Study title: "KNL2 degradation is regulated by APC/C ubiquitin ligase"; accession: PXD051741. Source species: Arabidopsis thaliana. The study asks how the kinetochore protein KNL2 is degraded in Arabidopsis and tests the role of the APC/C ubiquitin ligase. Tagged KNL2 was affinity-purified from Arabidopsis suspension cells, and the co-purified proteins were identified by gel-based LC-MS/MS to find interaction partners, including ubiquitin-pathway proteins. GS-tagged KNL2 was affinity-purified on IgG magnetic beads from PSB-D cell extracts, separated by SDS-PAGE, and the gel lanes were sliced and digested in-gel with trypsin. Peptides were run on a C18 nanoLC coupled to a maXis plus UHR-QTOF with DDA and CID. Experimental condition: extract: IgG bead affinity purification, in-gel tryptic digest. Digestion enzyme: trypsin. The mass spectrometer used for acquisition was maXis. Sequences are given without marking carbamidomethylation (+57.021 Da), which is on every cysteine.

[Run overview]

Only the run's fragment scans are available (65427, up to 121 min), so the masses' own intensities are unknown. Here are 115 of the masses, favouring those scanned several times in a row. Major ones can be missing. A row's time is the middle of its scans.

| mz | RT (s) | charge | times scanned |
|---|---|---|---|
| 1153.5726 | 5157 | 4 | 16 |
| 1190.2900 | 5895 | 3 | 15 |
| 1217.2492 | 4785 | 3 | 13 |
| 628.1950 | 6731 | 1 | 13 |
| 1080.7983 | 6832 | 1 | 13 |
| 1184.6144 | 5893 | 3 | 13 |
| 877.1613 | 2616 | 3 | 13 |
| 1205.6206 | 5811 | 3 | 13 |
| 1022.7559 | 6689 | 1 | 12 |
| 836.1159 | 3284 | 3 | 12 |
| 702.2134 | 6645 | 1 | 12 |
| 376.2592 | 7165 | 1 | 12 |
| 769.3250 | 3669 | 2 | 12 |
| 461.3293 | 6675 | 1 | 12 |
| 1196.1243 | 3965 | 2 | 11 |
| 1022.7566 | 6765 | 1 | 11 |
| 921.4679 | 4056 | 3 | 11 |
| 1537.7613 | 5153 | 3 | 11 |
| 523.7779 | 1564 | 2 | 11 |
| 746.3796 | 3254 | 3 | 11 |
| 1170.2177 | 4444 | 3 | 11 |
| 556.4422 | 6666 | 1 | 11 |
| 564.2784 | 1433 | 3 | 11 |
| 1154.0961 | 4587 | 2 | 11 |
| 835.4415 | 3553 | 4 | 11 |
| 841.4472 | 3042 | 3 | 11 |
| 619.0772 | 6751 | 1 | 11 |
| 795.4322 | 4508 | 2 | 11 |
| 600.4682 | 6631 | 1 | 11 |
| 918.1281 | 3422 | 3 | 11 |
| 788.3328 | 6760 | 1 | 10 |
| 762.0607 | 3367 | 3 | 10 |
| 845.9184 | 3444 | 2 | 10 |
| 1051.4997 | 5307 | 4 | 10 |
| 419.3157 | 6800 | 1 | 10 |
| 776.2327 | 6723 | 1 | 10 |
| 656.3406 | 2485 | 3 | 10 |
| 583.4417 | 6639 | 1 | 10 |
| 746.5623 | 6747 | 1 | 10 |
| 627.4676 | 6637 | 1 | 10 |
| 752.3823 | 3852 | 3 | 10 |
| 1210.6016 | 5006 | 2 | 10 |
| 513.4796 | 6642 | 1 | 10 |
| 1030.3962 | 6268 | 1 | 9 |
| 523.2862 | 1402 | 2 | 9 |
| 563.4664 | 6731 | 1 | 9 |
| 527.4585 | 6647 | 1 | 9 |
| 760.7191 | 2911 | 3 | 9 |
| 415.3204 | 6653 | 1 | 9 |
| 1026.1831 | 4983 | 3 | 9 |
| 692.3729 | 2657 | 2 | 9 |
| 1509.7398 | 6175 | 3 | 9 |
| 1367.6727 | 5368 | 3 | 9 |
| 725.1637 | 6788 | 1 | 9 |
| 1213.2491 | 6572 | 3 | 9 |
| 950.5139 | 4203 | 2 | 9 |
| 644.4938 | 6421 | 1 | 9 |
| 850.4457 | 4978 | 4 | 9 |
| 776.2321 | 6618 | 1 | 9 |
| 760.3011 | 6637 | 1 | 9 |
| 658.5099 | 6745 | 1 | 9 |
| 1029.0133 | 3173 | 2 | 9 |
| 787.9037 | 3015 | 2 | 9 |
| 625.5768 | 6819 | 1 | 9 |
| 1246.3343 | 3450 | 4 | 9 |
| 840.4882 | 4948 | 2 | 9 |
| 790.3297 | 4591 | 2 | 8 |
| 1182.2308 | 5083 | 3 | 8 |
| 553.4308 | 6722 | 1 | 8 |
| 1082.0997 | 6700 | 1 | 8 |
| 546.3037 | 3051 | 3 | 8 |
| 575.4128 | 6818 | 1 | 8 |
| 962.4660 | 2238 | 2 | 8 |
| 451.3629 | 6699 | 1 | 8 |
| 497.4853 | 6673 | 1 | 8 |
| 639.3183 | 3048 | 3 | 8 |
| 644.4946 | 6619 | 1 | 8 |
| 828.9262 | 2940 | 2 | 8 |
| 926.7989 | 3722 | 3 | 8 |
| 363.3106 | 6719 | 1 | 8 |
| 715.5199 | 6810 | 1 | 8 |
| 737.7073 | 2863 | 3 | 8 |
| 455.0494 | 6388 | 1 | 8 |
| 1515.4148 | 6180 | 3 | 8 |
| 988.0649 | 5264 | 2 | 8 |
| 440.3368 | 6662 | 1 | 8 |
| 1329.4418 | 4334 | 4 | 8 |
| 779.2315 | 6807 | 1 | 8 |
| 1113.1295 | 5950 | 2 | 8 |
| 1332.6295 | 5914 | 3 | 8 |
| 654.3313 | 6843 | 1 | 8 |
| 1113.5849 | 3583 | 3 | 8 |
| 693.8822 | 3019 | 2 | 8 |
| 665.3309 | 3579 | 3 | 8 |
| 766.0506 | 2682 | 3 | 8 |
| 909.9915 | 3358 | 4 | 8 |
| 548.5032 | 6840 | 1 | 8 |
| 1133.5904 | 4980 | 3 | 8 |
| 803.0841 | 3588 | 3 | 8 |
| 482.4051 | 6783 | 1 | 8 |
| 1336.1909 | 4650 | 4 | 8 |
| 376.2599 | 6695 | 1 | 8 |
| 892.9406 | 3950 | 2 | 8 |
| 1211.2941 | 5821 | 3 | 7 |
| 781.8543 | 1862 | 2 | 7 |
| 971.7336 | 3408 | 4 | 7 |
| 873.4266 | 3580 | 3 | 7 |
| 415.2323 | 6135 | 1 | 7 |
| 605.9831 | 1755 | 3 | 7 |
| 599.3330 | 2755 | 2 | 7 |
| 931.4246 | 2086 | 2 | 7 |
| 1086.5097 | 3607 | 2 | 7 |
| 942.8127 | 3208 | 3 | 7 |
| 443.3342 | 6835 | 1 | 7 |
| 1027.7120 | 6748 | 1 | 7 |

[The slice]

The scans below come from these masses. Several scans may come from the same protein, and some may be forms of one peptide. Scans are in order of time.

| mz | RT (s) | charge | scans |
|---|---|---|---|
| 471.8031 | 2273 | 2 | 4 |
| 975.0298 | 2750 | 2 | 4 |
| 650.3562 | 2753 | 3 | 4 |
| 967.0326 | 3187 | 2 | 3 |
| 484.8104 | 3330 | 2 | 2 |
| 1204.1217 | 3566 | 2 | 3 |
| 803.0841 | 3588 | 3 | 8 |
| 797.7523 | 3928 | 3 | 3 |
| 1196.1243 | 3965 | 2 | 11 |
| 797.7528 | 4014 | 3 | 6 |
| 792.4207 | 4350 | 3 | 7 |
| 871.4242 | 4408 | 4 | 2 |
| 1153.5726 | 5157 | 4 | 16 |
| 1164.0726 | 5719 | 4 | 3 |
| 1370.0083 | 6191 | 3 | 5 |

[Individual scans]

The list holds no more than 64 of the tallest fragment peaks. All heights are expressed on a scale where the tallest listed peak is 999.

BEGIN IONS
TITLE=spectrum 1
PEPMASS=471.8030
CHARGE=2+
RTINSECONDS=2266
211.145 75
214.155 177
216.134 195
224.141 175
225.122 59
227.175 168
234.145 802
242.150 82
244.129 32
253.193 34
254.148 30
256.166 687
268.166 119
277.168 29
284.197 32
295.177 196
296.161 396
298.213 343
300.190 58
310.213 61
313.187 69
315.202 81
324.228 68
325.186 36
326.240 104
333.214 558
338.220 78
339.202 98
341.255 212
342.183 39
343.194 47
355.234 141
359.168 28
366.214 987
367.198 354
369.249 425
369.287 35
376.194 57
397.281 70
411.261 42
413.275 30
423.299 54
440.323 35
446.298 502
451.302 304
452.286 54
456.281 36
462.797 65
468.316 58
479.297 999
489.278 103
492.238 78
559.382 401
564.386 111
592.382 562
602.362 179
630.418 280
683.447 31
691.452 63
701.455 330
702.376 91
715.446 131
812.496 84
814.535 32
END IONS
Fragment ions: 234.15 y2 +SK, 333.21 y3 +V, 446.30 y4 +L, 559.38 y5 +L, 630.42 y6 +A, 701.46 y7 +A, 814.54 y8 +L, 242.15 b2 +QL, 313.19 b3 +A, 216.13 y2-H2O, 315.20 y3-H2O, 683.45 y7-H2O, 224.14 b2-H2O, 225.12 b2-NH3, 295.18 b3-H2O, 296.16 b3-NH3, 366.21 b4-H2O, 367.20 b4-NH3, 479.30 b5-H2O, 592.38 b6-H2O, 691.45 b7-H2O, 214.16 a2, 462.80 prec-H2O(2+), 227.18 LL internal, 256.17 LAA internal, 298.21 ALL internal, 300.19 LVS internal, 369.25 LAAL internal, 397.28 ALLV internal, 413.28 LLVS internal
ID: QLAALLVSK (0.99)
From: 26S proteasome non-ATPase regulatory subunit 1 homolog A (RPN2A, O48844)
Likely co-fragmented peptide: MPLLISNR, 2+, precursor 472.27. Ions: 342.18 b3, 376.19 y3, 489.28 y4, 602.36 y5, 715.45 y6, 812.50 y7

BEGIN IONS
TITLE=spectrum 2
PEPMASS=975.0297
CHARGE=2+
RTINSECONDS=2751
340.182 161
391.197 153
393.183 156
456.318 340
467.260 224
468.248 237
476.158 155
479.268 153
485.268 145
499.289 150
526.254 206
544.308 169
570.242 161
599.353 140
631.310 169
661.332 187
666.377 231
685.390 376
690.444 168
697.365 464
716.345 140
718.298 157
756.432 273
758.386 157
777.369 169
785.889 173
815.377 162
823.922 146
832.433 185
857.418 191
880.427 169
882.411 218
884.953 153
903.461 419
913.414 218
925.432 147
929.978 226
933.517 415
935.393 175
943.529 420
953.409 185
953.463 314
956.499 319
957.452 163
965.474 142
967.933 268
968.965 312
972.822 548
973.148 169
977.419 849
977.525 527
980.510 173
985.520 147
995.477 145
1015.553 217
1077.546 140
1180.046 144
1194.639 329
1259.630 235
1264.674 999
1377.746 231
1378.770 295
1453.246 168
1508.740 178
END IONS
Fragment ions: 456.32 y4, 933.52 y8, 1264.67 y11 +AM(+15.99)L, 1377.75 y12 +L, 685.39 b8, 756.43 b9 +A, 903.46 b10 +M(+15.99), 1259.63 b13 +LNE
ID: VSSAGGLLAM(+15.99)LNEPHPVLK (0.75)
From: 26S proteasome non-ATPase regulatory subunit 1 homolog A (RPN2A, O48844), if the peptide is right

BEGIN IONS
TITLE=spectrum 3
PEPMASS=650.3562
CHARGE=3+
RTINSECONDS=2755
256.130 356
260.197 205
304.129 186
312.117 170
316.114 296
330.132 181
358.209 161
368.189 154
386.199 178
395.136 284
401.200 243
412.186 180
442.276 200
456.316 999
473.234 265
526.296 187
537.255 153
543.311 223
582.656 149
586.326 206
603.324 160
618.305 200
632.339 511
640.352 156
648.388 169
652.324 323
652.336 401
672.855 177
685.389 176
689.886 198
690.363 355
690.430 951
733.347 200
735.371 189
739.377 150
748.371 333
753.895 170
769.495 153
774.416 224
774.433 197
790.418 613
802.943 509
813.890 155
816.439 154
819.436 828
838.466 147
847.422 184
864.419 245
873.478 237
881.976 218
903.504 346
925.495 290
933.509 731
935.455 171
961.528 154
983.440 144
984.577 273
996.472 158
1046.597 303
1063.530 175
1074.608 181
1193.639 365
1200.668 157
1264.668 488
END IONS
Fragment ions: 260.20 y2 +LK, 456.32 y4 +PV, 690.43 y6 +PH, 933.51 y8 +NE, 1046.60 y9 +L, 1193.64 y10 +M(+15.99), 1264.67 y11 +A, 774.43 y14(2+) +GLL, 802.94 y15(2+) +G, 838.47 y16(2+) +A, 881.98 y17(2+) +S, 925.50 y18(2+) +S, 685.39 b8, 1200.67 y11-CH4SO, 873.48 y17-NH3(2+), 256.13 b3-H2O
ID: VSSAGGLLAM(+15.99)LNEPHPVLK (0.99)
From: 26S proteasome non-ATPase regulatory subunit 1 homolog A (RPN2A, O48844)

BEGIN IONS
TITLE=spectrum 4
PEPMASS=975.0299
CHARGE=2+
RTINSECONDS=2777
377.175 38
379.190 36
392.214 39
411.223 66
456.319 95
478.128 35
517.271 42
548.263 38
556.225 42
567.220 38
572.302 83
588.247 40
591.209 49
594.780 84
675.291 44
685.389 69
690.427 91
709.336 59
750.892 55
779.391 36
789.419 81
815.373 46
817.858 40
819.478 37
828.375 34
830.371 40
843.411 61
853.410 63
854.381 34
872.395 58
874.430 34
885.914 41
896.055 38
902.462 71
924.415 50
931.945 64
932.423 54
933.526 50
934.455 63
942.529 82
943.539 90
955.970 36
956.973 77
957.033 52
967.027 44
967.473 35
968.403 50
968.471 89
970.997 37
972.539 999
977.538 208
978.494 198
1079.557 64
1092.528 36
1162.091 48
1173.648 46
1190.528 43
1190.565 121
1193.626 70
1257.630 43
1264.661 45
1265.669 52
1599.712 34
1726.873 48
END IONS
Same neutral mass as scan 3, in a different charge state and at about the same time. Shared peaks include scan 3's b8, y4, y6, y8, y10 and y11.
Fragment ions: 456.32 y4, 690.43 y6 +PH, 819.48 y7 +E, 933.53 y8 +N, 1193.63 y10 +M(+15.99)L, 1264.66 y11 +A, 572.30 b7, 685.39 b8 +L, 1265.67 y11 13C
ID: VSSAGGLLAM(+15.99)LNEPHPVLK (0.90)
From: 26S proteasome non-ATPase regulatory subunit 1 homolog A (RPN2A, O48844)

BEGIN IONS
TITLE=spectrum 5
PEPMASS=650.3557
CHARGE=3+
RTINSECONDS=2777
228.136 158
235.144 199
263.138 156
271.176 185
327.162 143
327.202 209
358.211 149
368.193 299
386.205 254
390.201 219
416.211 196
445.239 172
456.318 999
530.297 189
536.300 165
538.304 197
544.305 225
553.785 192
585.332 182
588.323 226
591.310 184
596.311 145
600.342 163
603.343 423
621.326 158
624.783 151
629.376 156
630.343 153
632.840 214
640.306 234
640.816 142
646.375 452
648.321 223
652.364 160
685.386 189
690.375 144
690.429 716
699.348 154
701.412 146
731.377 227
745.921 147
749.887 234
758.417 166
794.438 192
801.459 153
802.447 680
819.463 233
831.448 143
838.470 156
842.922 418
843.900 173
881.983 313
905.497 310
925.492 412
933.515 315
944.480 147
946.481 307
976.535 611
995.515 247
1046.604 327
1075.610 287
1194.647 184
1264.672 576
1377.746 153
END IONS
The same neutral mass as scan 4, at another charge and at about the same time. Shared peaks include that scan's b8, y4, y6, y7, y8 and y11.
Fragment ions: 456.32 y4, 690.43 y6 +PH, 819.46 y7 +E, 933.52 y8 +N, 1046.60 y9 +L, 1264.67 y11 +AM(+15.99), 632.84 y11(2+), 1377.75 y12 +L, 745.92 y13(2+) +L, 838.47 y16(2+) +AGG, 881.98 y17(2+) +S, 925.49 y18(2+) +S, 685.39 b8, 801.46 y7-H2O, 802.45 y7-NH3, 588.32 y10-H2O(2+), 794.44 y15-NH3(2+), 327.16 b4-H2O, 228.14 GGL internal
ID: VSSAGGLLAM(+15.99)LNEPHPVLK (0.99)
From: 26S proteasome non-ATPase regulatory subunit 1 homolog A (RPN2A, O48844)

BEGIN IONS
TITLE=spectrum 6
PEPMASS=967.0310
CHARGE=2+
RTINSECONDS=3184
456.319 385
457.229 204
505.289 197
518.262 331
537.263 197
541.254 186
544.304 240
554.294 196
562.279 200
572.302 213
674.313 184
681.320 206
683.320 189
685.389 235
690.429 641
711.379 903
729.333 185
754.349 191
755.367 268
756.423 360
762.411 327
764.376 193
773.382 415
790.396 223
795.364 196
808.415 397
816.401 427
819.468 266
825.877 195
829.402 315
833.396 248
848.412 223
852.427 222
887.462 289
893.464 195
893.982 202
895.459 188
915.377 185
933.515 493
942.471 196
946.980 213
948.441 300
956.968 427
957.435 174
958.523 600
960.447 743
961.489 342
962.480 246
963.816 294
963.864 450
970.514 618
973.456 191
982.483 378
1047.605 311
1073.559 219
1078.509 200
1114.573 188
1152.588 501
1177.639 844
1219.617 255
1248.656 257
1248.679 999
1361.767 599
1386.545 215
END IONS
Relative to scan 4, this peptide measures about 16.00 Da lighter. Recurring here: that scan's b7, b8, y4, y6, y7 and y8. Shifted by that mass: that scan's y10 to 1177.64, y11 to 1248.68.
Fragment ions: 456.32 y4, 690.43 y6 +PH, 819.47 y7 +E, 933.52 y8 +N, 1177.64 y10 +ML, 1248.68 y11 +A, 1361.77 y12 +L, 572.30 b7, 685.39 b8 +L, 756.42 b9 +A, 887.46 b10 +M, 893.98 b18(2+), 554.29 b7-H2O, 958.52 prec-NH3(2+)
ID: VSSAGGLLAMLNEPHPVLK (0.99)
From: 26S proteasome non-ATPase regulatory subunit 1 homolog A (RPN2A, O48844)

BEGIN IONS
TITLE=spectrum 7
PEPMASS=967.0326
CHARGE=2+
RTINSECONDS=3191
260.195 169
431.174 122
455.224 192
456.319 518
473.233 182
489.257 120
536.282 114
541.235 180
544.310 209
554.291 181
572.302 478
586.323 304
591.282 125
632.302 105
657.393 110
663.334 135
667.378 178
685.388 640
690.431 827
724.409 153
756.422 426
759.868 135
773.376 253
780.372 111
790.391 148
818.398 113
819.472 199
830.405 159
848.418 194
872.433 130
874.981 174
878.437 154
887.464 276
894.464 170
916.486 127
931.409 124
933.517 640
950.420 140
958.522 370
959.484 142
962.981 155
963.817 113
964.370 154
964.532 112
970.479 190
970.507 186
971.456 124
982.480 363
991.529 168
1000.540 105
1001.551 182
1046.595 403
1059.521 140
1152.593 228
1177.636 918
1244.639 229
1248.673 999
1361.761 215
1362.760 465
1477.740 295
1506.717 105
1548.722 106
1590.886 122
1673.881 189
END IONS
The same precursor as scan 6 and at about the same time. The peaks in common include scan 6's b10, y4, y6, y7, y8, y10, y11 and y12.
Fragment ions: 260.20 y2 +LK, 456.32 y4 +PV, 690.43 y6 +PH, 819.47 y7 +E, 933.52 y8 +N, 1046.60 y9 +L, 1177.64 y10 +M, 1248.67 y11 +A, 1361.76 y12 +L, 572.30 b7, 685.39 b8 +L, 756.42 b9 +A, 887.46 b10 +M, 1000.54 b11 +L, 1477.74 b15, 1673.88 b17 +PV, 916.49 y8-NH3, 554.29 b7-H2O, 667.38 b8-H2O, 544.31 a7, 657.39 a8, 958.52 prec-NH3(2+)
ID: VSSAGGLLAMLNEPHPVLK (0.99)
From: 26S proteasome non-ATPase regulatory subunit 1 homolog A (RPN2A, O48844)

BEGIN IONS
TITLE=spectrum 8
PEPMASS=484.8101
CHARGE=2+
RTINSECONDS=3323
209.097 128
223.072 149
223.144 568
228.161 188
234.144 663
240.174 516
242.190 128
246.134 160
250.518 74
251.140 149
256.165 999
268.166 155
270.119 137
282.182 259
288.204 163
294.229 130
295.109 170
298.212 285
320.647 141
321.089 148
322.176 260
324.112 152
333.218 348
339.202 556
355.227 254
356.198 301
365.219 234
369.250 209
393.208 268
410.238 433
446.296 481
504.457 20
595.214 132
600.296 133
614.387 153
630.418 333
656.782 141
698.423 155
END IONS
Against scan 1, the neutral mass is about 26.01 Da heavier. Shared peaks include that scan's y2, y4 and y6. Moved by the same mass: that scan's b2 to 268.17, b3 to 339.20.
Fragment ions: 234.14 y2 +SK, 446.30 y4 +LV, 630.42 y6 +AL, 268.17 b2 +(+26.02)-QL, 339.20 b3 +A, 410.24 b4 +A, 251.14 b2-NH3, 322.18 b3-NH3, 393.21 b4-NH3, 240.17 a2, 256.17 LAA internal, 298.21 ALL internal, 369.25 LAAL internal
ID: (+26.02)-QLAALLVSK (0.90)
From: 26S proteasome non-ATPase regulatory subunit 1 homolog A (RPN2A, O48844)

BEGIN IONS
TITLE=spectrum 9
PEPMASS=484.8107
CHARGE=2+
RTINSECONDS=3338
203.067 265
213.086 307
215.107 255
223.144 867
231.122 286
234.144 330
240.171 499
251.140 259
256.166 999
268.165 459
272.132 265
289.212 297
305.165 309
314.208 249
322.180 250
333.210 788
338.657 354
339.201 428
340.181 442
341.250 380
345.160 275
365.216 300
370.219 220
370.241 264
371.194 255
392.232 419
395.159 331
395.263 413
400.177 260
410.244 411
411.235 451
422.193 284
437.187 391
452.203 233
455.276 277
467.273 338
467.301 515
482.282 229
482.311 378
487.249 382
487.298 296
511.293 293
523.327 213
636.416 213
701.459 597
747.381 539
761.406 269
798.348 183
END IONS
The same precursor as scan 8 and at about the same time. Recurring here: that scan's b2, b3, b4 and y2.
Fragment ions: 234.14 y2 +SK, 333.21 y3 +V, 701.46 y7, 268.17 b2 +(+26.02)-QL, 339.20 b3 +A, 410.24 b4 +A, 523.33 b5 +L, 636.42 b6 +L, 251.14 b2-NH3, 322.18 b3-NH3, 392.23 b4-H2O, 240.17 a2, 256.17 LAA internal
ID: (+26.02)-QLAALLVSK (0.85)
From: 26S proteasome non-ATPase regulatory subunit 1 homolog A (RPN2A, O48844)

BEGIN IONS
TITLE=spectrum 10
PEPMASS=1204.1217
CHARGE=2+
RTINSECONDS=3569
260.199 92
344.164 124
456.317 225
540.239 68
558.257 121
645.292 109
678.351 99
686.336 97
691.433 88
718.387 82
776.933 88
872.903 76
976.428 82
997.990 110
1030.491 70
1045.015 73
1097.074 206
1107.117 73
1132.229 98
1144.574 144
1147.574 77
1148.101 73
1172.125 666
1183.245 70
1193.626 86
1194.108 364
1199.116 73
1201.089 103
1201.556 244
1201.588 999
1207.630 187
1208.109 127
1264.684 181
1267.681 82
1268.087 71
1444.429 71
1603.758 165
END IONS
Relative to scan 3, the neutral mass is about 458.18 Da heavier. Recurring here: scan 3's y2, y4, y10 and y11.
Fragment ions: 260.20 y2 +LK, 456.32 y4 +PV, 1193.63 y10, 1264.68 y11 +A, 1097.07 y21(2+), 558.26 b5, 645.29 b6 +S, 1030.49 b11, 540.24 b5-H2O, 1172.13 prec-CH4SO(2+), 344.16 PM(+15.99)V internal
ID: (+42.01)-ATPM(+15.99)VSSAGGLLAM(+15.99)LNEPHPVLK (0.90)
From: 26S proteasome non-ATPase regulatory subunit 1 homolog A (RPN2A, O48844)

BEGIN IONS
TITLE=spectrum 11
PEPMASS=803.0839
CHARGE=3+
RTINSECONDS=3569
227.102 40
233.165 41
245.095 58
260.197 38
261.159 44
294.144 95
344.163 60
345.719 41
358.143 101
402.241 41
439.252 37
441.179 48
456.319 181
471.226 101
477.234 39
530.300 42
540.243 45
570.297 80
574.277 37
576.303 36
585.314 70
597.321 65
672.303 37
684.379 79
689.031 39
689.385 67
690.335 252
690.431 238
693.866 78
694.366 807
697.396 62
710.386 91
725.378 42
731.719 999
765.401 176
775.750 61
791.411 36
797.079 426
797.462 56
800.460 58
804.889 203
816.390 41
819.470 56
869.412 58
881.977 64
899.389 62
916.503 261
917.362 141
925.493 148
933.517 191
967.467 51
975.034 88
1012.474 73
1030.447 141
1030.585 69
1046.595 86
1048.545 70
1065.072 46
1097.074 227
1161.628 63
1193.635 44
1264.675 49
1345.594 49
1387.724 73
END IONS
The same neutral mass as scan 10, at another charge and at about the same time. Recurring here: that scan's y2, y4, y10, y11 and y21(2+).
Fragment ions: 260.20 y2 +LK, 456.32 y4 +PV, 690.43 y6 +PH, 345.72 y6(2+), 819.47 y7 +E, 933.52 y8 +N, 1046.60 y9 +L, 1193.64 y10 +M(+15.99), 597.32 y10(2+), 1264.68 y11 +A, 689.39 y12(2+) +L, 881.98 y17(2+), 925.49 y18(2+) +S, 975.03 y19(2+) +V, 1048.55 y20(2+) +M(+15.99), 1097.07 y21(2+) +P, 731.72 y21(3+), 765.40 y22(3+) +T, 1065.07 y21-CH4SO(2+), 294.14 b3-H2O, 441.18 b4-H2O, 540.24 b5-H2O, 899.39 b10-H2O, 1012.47 b11-H2O, 967.47 b19-H2O(2+), 797.08 prec-H2O(3+), 344.16 PM(+15.99)V internal
ID: (+42.01)-ATPM(+15.99)VSSAGGLLAM(+15.99)LNEPHPVLK (0.99)
From: 26S proteasome non-ATPase regulatory subunit 1 homolog A (RPN2A, O48844)

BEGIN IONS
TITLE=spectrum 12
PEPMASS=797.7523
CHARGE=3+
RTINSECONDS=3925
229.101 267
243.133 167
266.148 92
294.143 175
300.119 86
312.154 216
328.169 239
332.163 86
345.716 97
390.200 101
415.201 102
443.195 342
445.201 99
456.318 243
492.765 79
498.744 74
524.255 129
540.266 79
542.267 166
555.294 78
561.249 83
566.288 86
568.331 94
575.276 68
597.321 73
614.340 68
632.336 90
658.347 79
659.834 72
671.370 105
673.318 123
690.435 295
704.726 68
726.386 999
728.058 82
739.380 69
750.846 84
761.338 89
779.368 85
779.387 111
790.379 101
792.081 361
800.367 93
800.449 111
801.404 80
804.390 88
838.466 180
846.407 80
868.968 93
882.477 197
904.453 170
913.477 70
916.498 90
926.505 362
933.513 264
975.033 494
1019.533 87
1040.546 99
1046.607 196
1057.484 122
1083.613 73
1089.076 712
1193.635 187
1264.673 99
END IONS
Against scan 10, the neutral mass is about 15.99 Da lighter. The peaks in common include scan 10's y4, y10 and y11. Shifted by that mass, divided by the ion's charge: scan 10's b5 to 542.27, y21(2+) to 1089.08.
Fragment ions: 456.32 y4, 690.44 y6 +PH, 345.72 y6(2+), 933.51 y8 +NE, 1046.61 y9 +L, 1193.64 y10 +M(+15.99), 597.32 y10(2+), 1264.67 y11 +A, 838.47 y16(2+), 975.03 y19(2+) +VSS, 1040.55 y20(2+) +M, 1089.08 y21(2+) +P, 726.39 y21(3+), 312.15 b3 +(+42.01)-ATP, 443.20 b4 +M, 542.27 b5 +V, 916.50 y8-NH3, 294.14 b3-H2O, 524.26 b5-H2O, 415.20 a4, 792.08 prec-NH3(3+), 229.10 PM internal, 328.17 PMV internal, 332.16 LAM(+15.99) internal
ID: (+42.01)-ATPMVSSAGGLLAM(+15.99)LNEPHPVLK (0.99)
From: 26S proteasome non-ATPase regulatory subunit 1 homolog A (RPN2A, O48844)

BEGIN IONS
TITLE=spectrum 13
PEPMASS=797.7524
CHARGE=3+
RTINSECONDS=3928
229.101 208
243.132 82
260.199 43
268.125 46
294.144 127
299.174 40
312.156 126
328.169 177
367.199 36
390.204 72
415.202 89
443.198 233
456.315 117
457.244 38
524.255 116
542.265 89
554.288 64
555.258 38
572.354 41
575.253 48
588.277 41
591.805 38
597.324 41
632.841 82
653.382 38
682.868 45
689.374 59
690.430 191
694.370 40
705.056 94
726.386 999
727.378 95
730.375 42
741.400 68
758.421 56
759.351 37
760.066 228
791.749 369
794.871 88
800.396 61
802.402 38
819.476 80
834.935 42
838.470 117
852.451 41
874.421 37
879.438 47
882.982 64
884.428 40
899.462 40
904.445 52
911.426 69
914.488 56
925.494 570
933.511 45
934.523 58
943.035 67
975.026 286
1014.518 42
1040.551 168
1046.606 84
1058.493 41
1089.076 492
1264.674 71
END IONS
The same precursor as scan 12 and at about the same time. Recurring here: that scan's y9, y10(2+), y11, y16(2+), y19(2+), y20(2+), y21(2+) and y21(3+).
Fragment ions: 260.20 y2 +LK, 456.32 y4 +PV, 690.43 y6 +PH, 819.48 y7 +E, 933.51 y8 +N, 1046.61 y9 +L, 597.32 y10(2+) +M(+15.99), 1264.67 y11 +A, 632.84 y11(2+), 689.37 y12(2+) +L, 838.47 y16(2+), 925.49 y18(2+) +SS, 975.03 y19(2+) +V, 1040.55 y20(2+) +M, 1089.08 y21(2+) +P, 726.39 y21(3+), 760.07 y22(3+) +T, 312.16 b3 +(+42.01)-ATP, 443.20 b4 +M, 542.27 b5 +V, 943.04 y19-CH4SO(2+), 294.14 b3-H2O, 524.26 b5-H2O, 415.20 a4, 791.75 prec-H2O(3+), 229.10 PM internal, 299.17 AGGL internal, 328.17 PMV internal
ID: (+42.01)-ATPMVSSAGGLLAM(+15.99)LNEPHPVLK (0.99)
From: 26S proteasome non-ATPase regulatory subunit 1 homolog A (RPN2A, O48844)

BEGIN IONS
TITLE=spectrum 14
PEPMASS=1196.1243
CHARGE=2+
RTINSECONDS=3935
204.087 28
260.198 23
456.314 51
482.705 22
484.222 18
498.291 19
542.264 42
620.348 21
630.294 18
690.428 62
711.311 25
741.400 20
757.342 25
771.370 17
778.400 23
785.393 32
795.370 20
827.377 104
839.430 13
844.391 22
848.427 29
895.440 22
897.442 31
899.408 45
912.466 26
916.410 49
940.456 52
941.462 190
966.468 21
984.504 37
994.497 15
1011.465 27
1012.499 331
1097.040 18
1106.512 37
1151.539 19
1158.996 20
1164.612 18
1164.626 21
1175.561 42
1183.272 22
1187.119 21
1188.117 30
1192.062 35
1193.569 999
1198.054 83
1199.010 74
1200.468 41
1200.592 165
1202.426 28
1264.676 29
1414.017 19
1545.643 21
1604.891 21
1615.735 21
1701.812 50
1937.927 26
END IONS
Same neutral mass as scan 12, in a different charge state and at about the same time. The peaks in common include that scan's b5, y4, y6 and y11.
Fragment ions: 260.20 y2 +LK, 456.31 y4 +PV, 690.43 y6 +PH, 1264.68 y11, 1604.89 y15, 542.26 b5, 844.39 b9, 1701.81 b17, 1187.12 prec-H2O(2+)
ID: (+42.01)-ATPMVSSAGGLLAM(+15.99)LNEPHPVLK (0.90)
From: 26S proteasome non-ATPase regulatory subunit 1 homolog A (RPN2A, O48844)

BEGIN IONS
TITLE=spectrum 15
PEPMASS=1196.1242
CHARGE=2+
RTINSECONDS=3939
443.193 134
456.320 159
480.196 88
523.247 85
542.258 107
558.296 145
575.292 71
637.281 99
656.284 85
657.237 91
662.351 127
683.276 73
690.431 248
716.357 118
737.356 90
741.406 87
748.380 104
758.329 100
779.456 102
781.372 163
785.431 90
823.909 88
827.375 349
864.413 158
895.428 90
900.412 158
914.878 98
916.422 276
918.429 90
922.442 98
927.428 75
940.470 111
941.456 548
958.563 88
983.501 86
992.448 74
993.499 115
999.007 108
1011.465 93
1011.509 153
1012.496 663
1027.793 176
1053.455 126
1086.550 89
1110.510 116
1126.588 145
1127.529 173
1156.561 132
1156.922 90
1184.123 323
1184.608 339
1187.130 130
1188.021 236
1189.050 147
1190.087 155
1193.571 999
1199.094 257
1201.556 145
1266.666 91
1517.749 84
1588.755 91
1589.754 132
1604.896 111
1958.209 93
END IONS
Same precursor as scan 14 and at about the same time. Recurring here: that scan's b5, y4, y6 and y15.
Fragment ions: 456.32 y4, 690.43 y6 +PH, 1604.90 y15, 443.19 b4, 542.26 b5 +V, 1187.13 prec-H2O(2+)
ID: (+42.01)-ATPMVSSAGGLLAM(+15.99)LNEPHPVLK (0.60)
From: 26S proteasome non-ATPase regulatory subunit 1 homolog A (RPN2A, O48844), if the peptide is right

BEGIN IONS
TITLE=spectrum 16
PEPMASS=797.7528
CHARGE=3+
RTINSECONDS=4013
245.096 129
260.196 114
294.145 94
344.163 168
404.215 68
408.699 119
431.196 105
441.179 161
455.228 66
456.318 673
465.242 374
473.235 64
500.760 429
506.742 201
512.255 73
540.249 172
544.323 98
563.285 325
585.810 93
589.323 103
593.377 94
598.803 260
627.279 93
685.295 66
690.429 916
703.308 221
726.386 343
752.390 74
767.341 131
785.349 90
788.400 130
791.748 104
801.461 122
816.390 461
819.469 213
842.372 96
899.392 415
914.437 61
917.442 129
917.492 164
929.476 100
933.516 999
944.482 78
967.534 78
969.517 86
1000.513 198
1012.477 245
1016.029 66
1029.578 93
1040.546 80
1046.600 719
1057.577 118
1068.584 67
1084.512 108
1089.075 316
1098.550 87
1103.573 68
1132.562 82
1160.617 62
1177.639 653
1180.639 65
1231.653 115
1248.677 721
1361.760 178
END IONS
Same precursor as scan 13. A modification may sit on another residue here, which would move the fragments between the two sites. Recurring here: that scan's y4, y6, y7, y8, y9, y20(2+), y21(2+) and y21(3+).
Fragment ions: 260.20 y2 +LK, 456.32 y4 +PV, 593.38 y5 +H, 690.43 y6 +P, 819.47 y7 +E, 933.52 y8 +N, 1046.60 y9 +L, 1177.64 y10 +M, 589.32 y10(2+), 1248.68 y11 +A, 1361.76 y12 +L, 917.49 y18(2+), 1040.55 y20(2+) +M(+15.99)V, 1089.08 y21(2+) +P, 726.39 y21(3+), 801.46 y7-H2O, 1029.58 y9-NH3, 1160.62 y10-NH3, 1231.65 y11-NH3, 294.15 b3-H2O, 441.18 b4-H2O, 540.25 b5-H2O, 627.28 b6-H2O, 785.35 b8-H2O, 842.37 b9-H2O, 899.39 b10-H2O, 1012.48 b11-H2O, 791.75 prec-H2O(3+), 245.10 PM(+15.99) internal, 344.16 PM(+15.99)V internal, 431.20 PM(+15.99)VS internal, 544.32 PHPVL internal
ID: (+42.01)-ATPM(+15.99)VSSAGGLLAMLNEPHPVLK (0.99)
From: 26S proteasome non-ATPase regulatory subunit 1 homolog A (RPN2A, O48844)

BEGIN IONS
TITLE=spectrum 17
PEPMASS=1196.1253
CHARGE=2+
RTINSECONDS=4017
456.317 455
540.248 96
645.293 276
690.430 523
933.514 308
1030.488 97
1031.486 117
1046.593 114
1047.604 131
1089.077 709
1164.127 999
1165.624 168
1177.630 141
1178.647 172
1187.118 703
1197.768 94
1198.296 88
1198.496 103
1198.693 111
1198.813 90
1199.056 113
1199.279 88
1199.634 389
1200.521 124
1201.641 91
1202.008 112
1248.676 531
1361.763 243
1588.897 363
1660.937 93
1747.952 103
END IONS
The same neutral mass as scan 16, in a different charge state and at about the same time. Shared peaks include that scan's y4, y6, y8, y9, y10, y11, y12 and y21(2+).
Fragment ions: 456.32 y4, 690.43 y6 +PH, 933.51 y8 +NE, 1046.59 y9 +L, 1177.63 y10 +M, 1248.68 y11 +A, 1361.76 y12 +L, 1588.90 y15 +GGL, 1089.08 y21(2+), 645.29 b6, 1030.49 b11, 540.25 b5-H2O, 1164.13 prec-CH4SO(2+), 1187.12 prec-H2O(2+), 1031.49 b11 13C, 1047.60 y9 13C
ID: (+42.01)-ATPM(+15.99)VSSAGGLLAMLNEPHPVLK (0.90)
From: 26S proteasome non-ATPase regulatory subunit 1 homolog A (RPN2A, O48844)

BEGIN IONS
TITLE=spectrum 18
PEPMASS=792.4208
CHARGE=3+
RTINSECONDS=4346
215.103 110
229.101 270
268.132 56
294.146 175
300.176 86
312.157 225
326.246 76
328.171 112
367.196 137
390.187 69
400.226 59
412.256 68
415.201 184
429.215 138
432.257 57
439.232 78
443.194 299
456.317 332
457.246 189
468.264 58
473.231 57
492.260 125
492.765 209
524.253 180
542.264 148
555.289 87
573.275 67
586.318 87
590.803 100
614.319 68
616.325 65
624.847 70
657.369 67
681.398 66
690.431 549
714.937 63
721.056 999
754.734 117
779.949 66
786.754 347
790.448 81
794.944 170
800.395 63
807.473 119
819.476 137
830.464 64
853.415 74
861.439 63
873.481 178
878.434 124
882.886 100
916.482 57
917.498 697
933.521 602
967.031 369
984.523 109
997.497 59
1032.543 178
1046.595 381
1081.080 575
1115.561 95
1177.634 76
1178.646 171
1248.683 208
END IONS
Against scan 14, the neutral mass is about 15.99 Da lighter. The peaks in common include scan 14's b5, y4 and y6. Moved by the same mass: that scan's y11 to 1248.68.
Fragment ions: 456.32 y4, 690.43 y6 +PH, 819.48 y7 +E, 933.52 y8 +N, 1046.60 y9 +L, 1177.63 y10 +M, 1248.68 y11 +A, 624.85 y11(2+), 794.94 y15(2+), 830.46 y16(2+) +A, 917.50 y18(2+) +SS, 967.03 y19(2+) +V, 1032.54 y20(2+) +M, 1081.08 y21(2+) +P, 721.06 y21(3+), 754.73 y22(3+) +T, 215.10 b2 +(+42.01)-AT, 312.16 b3 +P, 443.19 b4 +M, 542.26 b5 +V, 916.48 y8-NH3, 616.33 y11-NH3(2+), 294.15 b3-H2O, 524.25 b5-H2O, 415.20 a4, 786.75 prec-NH3(3+), 229.10 PM internal, 328.17 PMV internal, 429.22 TPMV internal
ID: (+42.01)-ATPMVSSAGGLLAMLNEPHPVLK (0.99)
From: 26S proteasome non-ATPase regulatory subunit 1 homolog A (RPN2A, O48844)

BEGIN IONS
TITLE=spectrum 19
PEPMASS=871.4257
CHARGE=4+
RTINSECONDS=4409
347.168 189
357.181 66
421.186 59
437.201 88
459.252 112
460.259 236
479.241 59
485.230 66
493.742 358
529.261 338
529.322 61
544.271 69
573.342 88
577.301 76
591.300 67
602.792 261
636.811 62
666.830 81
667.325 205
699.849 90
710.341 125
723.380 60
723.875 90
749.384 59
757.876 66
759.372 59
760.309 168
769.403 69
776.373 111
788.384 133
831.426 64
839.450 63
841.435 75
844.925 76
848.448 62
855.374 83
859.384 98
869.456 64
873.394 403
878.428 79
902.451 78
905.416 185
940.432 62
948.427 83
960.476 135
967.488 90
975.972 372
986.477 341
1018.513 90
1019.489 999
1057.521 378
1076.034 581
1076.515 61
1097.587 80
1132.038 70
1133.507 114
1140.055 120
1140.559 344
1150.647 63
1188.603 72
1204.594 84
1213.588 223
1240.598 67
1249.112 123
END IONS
Fragment ions: 839.45 y7, 967.49 y8 +Q, 788.38 y13(2+), 844.93 y14(2+) +L, 902.45 y15(2+) +D, 975.97 y16(2+) +F, 1019.49 y17(2+) +S, 1076.03 y18(2+) +I, 1140.06 y19(2+) +Q, 1213.59 y20(2+) +F, 1249.11 y21(2+) +A, 760.31 b7, 873.39 b8 +L, 437.20 b8(2+), 986.48 b9 +L, 493.74 b9(2+), 1057.52 b10 +A, 529.26 b10(2+), 1204.59 b11 +F, 602.79 b11(2+), 666.83 b12(2+) +Q, 723.38 b13(2+) +I, 544.27 y9-NH3(2+), 1240.60 y21-NH3(2+), 855.37 b8-H2O, 485.23 b9-NH3(2+), 757.88 b14-H2O(2+), 831.43 b15-H2O(2+), 460.26 LAFQ internal, 723.88 b13(2+) 13C
ID: SENKDDALLAFQISFDLVENEHQAFLM(+15.99)SVR (0.90)
From: a variant or close relative of 26S proteasome non-ATPase regulatory subunit 1 homolog A (RPN2A, O48844)

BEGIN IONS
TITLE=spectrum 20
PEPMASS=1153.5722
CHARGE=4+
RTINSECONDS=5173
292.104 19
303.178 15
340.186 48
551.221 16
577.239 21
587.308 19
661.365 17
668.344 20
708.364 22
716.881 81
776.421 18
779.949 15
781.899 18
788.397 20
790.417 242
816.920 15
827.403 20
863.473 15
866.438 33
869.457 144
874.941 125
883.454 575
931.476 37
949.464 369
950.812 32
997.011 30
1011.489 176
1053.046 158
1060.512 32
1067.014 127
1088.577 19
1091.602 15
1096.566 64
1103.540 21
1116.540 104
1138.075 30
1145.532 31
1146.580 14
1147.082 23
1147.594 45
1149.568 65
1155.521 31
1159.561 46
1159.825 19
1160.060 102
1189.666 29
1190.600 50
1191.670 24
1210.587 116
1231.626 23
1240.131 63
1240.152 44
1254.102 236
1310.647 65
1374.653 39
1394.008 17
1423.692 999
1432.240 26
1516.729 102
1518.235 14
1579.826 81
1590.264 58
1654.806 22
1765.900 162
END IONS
Fragment ions: 303.18 y2 +QR, 668.34 y5 +DLH, 1067.01 y17(2+), 1116.54 y18(2+) +V, 1160.06 y19(2+) +S, 1210.59 y20(2+) +T, 1254.10 y21(2+) +S, 1310.65 y22(2+) +I, 1423.69 y24(2+) +PE, 949.46 y24(3+), 1516.73 y25(2+) +W, 1011.49 y25(3+), 1590.26 y26(2+) +F, 1060.51 y26(3+), 863.47 b8, 1189.67 b11 +NLV, 716.88 b13(2+) +DQ, 1579.83 b14 +F, 790.42 b14(2+), 1765.90 b15 +W, 883.45 b15(2+), 1053.05 b18(2+) +PEI, 1096.57 b19(2+) +S, 1147.08 b20(2+) +T, 1190.60 b21(2+) +S, 1240.13 b22(2+) +V, 708.36 b13-NH3(2+), 781.90 b14-NH3(2+), 874.94 b15-NH3(2+), 1138.08 b20-H2O(2+), 1231.63 b22-NH3(2+), 340.19 PEI internal, 577.24 DQFW internal
ID: LHALSNLNNLVDQFWPEISTSVPIIESLYEDEEFDLHQR (0.90)
From: 26S proteasome non-ATPase regulatory subunit 1 homolog A (RPN2A, O48844)

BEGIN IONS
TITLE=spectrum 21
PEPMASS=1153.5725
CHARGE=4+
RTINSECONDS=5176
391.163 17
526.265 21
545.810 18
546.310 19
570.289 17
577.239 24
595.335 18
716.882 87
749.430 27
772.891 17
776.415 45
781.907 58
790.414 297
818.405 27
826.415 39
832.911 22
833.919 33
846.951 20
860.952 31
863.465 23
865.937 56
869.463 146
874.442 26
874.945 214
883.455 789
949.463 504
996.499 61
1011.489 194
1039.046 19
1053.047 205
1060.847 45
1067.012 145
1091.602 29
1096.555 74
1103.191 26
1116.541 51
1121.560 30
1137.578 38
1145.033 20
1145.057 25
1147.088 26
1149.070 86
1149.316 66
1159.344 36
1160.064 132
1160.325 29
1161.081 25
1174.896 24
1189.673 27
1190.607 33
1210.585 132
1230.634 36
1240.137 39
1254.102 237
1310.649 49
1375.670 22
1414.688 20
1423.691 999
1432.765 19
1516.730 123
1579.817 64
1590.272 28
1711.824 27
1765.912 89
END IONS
Same precursor as scan 20 and at about the same time. The peaks in common include scan 20's y20(2+), y21(2+), y22(2+), y24(2+), y24(3+), y25(2+), y25(3+) and y26(2+).
Fragment ions: 1067.01 y17(2+), 1116.54 y18(2+) +V, 1160.06 y19(2+) +S, 1210.59 y20(2+) +T, 1254.10 y21(2+) +S, 1310.65 y22(2+) +I, 1423.69 y24(2+) +PE, 949.46 y24(3+), 1516.73 y25(2+) +W, 1011.49 y25(3+), 1590.27 y26(2+) +F, 1103.19 y27(3+) +Q, 1711.82 y28(2+) +D, 749.43 b7, 863.47 b8 +N, 545.81 b10(2+) +NL, 1189.67 b11 +V, 595.34 b11(2+), 1432.77 b13 +DQ, 716.88 b13(2+), 1579.82 b14 +F, 790.41 b14(2+), 1765.91 b15 +W, 883.46 b15(2+), 996.50 b17(2+) +PE, 1053.05 b18(2+) +I, 1096.56 b19(2+) +S, 1147.09 b20(2+) +T, 1190.61 b21(2+) +S, 1240.14 b22(2+) +V, 1414.69 y24-H2O(2+), 781.91 b14-NH3(2+), 874.44 b15-H2O(2+), 874.95 b15-NH3(2+), 1149.07 prec-H2O(4+), 1149.32 prec-NH3(4+), 391.16 DQF internal, 526.27 WPEI internal, 577.24 DQFW internal, 546.31 b10(2+) 13C
ID: LHALSNLNNLVDQFWPEISTSVPIIESLYEDEEFDLHQR (0.90)
From: 26S proteasome non-ATPase regulatory subunit 1 homolog A (RPN2A, O48844)

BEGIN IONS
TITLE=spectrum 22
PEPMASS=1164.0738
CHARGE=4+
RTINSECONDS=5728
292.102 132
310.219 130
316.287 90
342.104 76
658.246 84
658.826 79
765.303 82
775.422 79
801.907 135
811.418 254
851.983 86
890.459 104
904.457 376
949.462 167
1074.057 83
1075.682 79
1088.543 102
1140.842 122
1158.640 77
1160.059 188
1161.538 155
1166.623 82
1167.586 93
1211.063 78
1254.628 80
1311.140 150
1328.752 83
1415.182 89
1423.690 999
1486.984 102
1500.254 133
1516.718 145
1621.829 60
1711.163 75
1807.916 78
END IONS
Fragment ions: no assignments
ID: unidentified

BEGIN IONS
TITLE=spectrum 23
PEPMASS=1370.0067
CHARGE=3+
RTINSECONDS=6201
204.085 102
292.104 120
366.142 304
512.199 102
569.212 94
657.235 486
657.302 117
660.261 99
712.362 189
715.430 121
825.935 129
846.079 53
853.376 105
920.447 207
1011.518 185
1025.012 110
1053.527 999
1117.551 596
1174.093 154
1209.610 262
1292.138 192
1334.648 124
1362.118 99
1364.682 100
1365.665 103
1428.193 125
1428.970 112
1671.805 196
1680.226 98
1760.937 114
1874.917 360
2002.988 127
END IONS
Fragment ions: 1025.01 y18(2+), 1053.53 y19(2+) +G, 1117.55 y21(2+) +GA, 1174.09 y22(2+) +L, 1209.61 y23(2+) +A, 1334.65 y25(2+) +SY, 1011.52 b8, 1874.92 b16, 2002.99 b18 +GA
ID: (+26.02)-VFYYLGELNDSLSYALGAGPLFDVSEDSDYVHTLLAK (0.40)
From: 26S proteasome non-ATPase regulatory subunit 1 homolog A (RPN2A, O48844), if the peptide is right

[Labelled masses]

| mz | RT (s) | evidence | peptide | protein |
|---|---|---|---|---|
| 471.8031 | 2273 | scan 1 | QLAALLVSK | RPN2A |
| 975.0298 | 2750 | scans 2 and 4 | VSSAGGLLAM(+15.99)LNEPHPVLK | RPN2A |
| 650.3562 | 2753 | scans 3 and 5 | VSSAGGLLAM(+15.99)LNEPHPVLK | RPN2A |
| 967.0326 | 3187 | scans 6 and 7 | VSSAGGLLAMLNEPHPVLK | RPN2A |
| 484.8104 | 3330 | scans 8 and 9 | (+26.02)-QLAALLVSK | RPN2A |
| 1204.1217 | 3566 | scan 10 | (+42.01)-ATPM(+15.99)VSSAGGLLAM(+15.99)LNEPHPVLK | RPN2A |
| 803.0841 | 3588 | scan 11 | (+42.01)-ATPM(+15.99)VSSAGGLLAM(+15.99)LNEPHPVLK | RPN2A |
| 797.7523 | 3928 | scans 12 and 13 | (+42.01)-ATPMVSSAGGLLAM(+15.99)LNEPHPVLK | RPN2A |
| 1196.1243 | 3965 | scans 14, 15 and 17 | (+42.01)-ATPM(+15.99)VSSAGGLLAMLNEPHPVLK | RPN2A |
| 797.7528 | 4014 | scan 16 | (+42.01)-ATPM(+15.99)VSSAGGLLAMLNEPHPVLK | RPN2A |
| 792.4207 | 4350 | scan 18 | (+42.01)-ATPMVSSAGGLLAMLNEPHPVLK | RPN2A |
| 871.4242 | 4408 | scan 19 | SENKDDALLAFQISFDLVENEHQAFLM(+15.99)SVR | a variant or close relative of RPN2A |
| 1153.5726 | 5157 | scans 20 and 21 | LHALSNLNNLVDQFWPEISTSVPIIESLYEDEEFDLHQR | RPN2A |
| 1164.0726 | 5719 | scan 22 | unknown | - |
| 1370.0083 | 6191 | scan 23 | (+26.02)-VFYYLGELNDSLSYALGAGPLFDVSEDSDYVHTLLAK (only a guess) | RPN2A, if the peptide is right |

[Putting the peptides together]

- Scans 1, 3, 4, 5, 6, 7, 8, 9, 10, 11, 12, 13, 14, 16, 17, 18, 19, 20 and 21: 5 peptides of 26S proteasome non-ATPase regulatory subunit 1 homolog A (RPN2A, O48844) or of its close relatives. Scans 2, 15 and 23 may belong here too.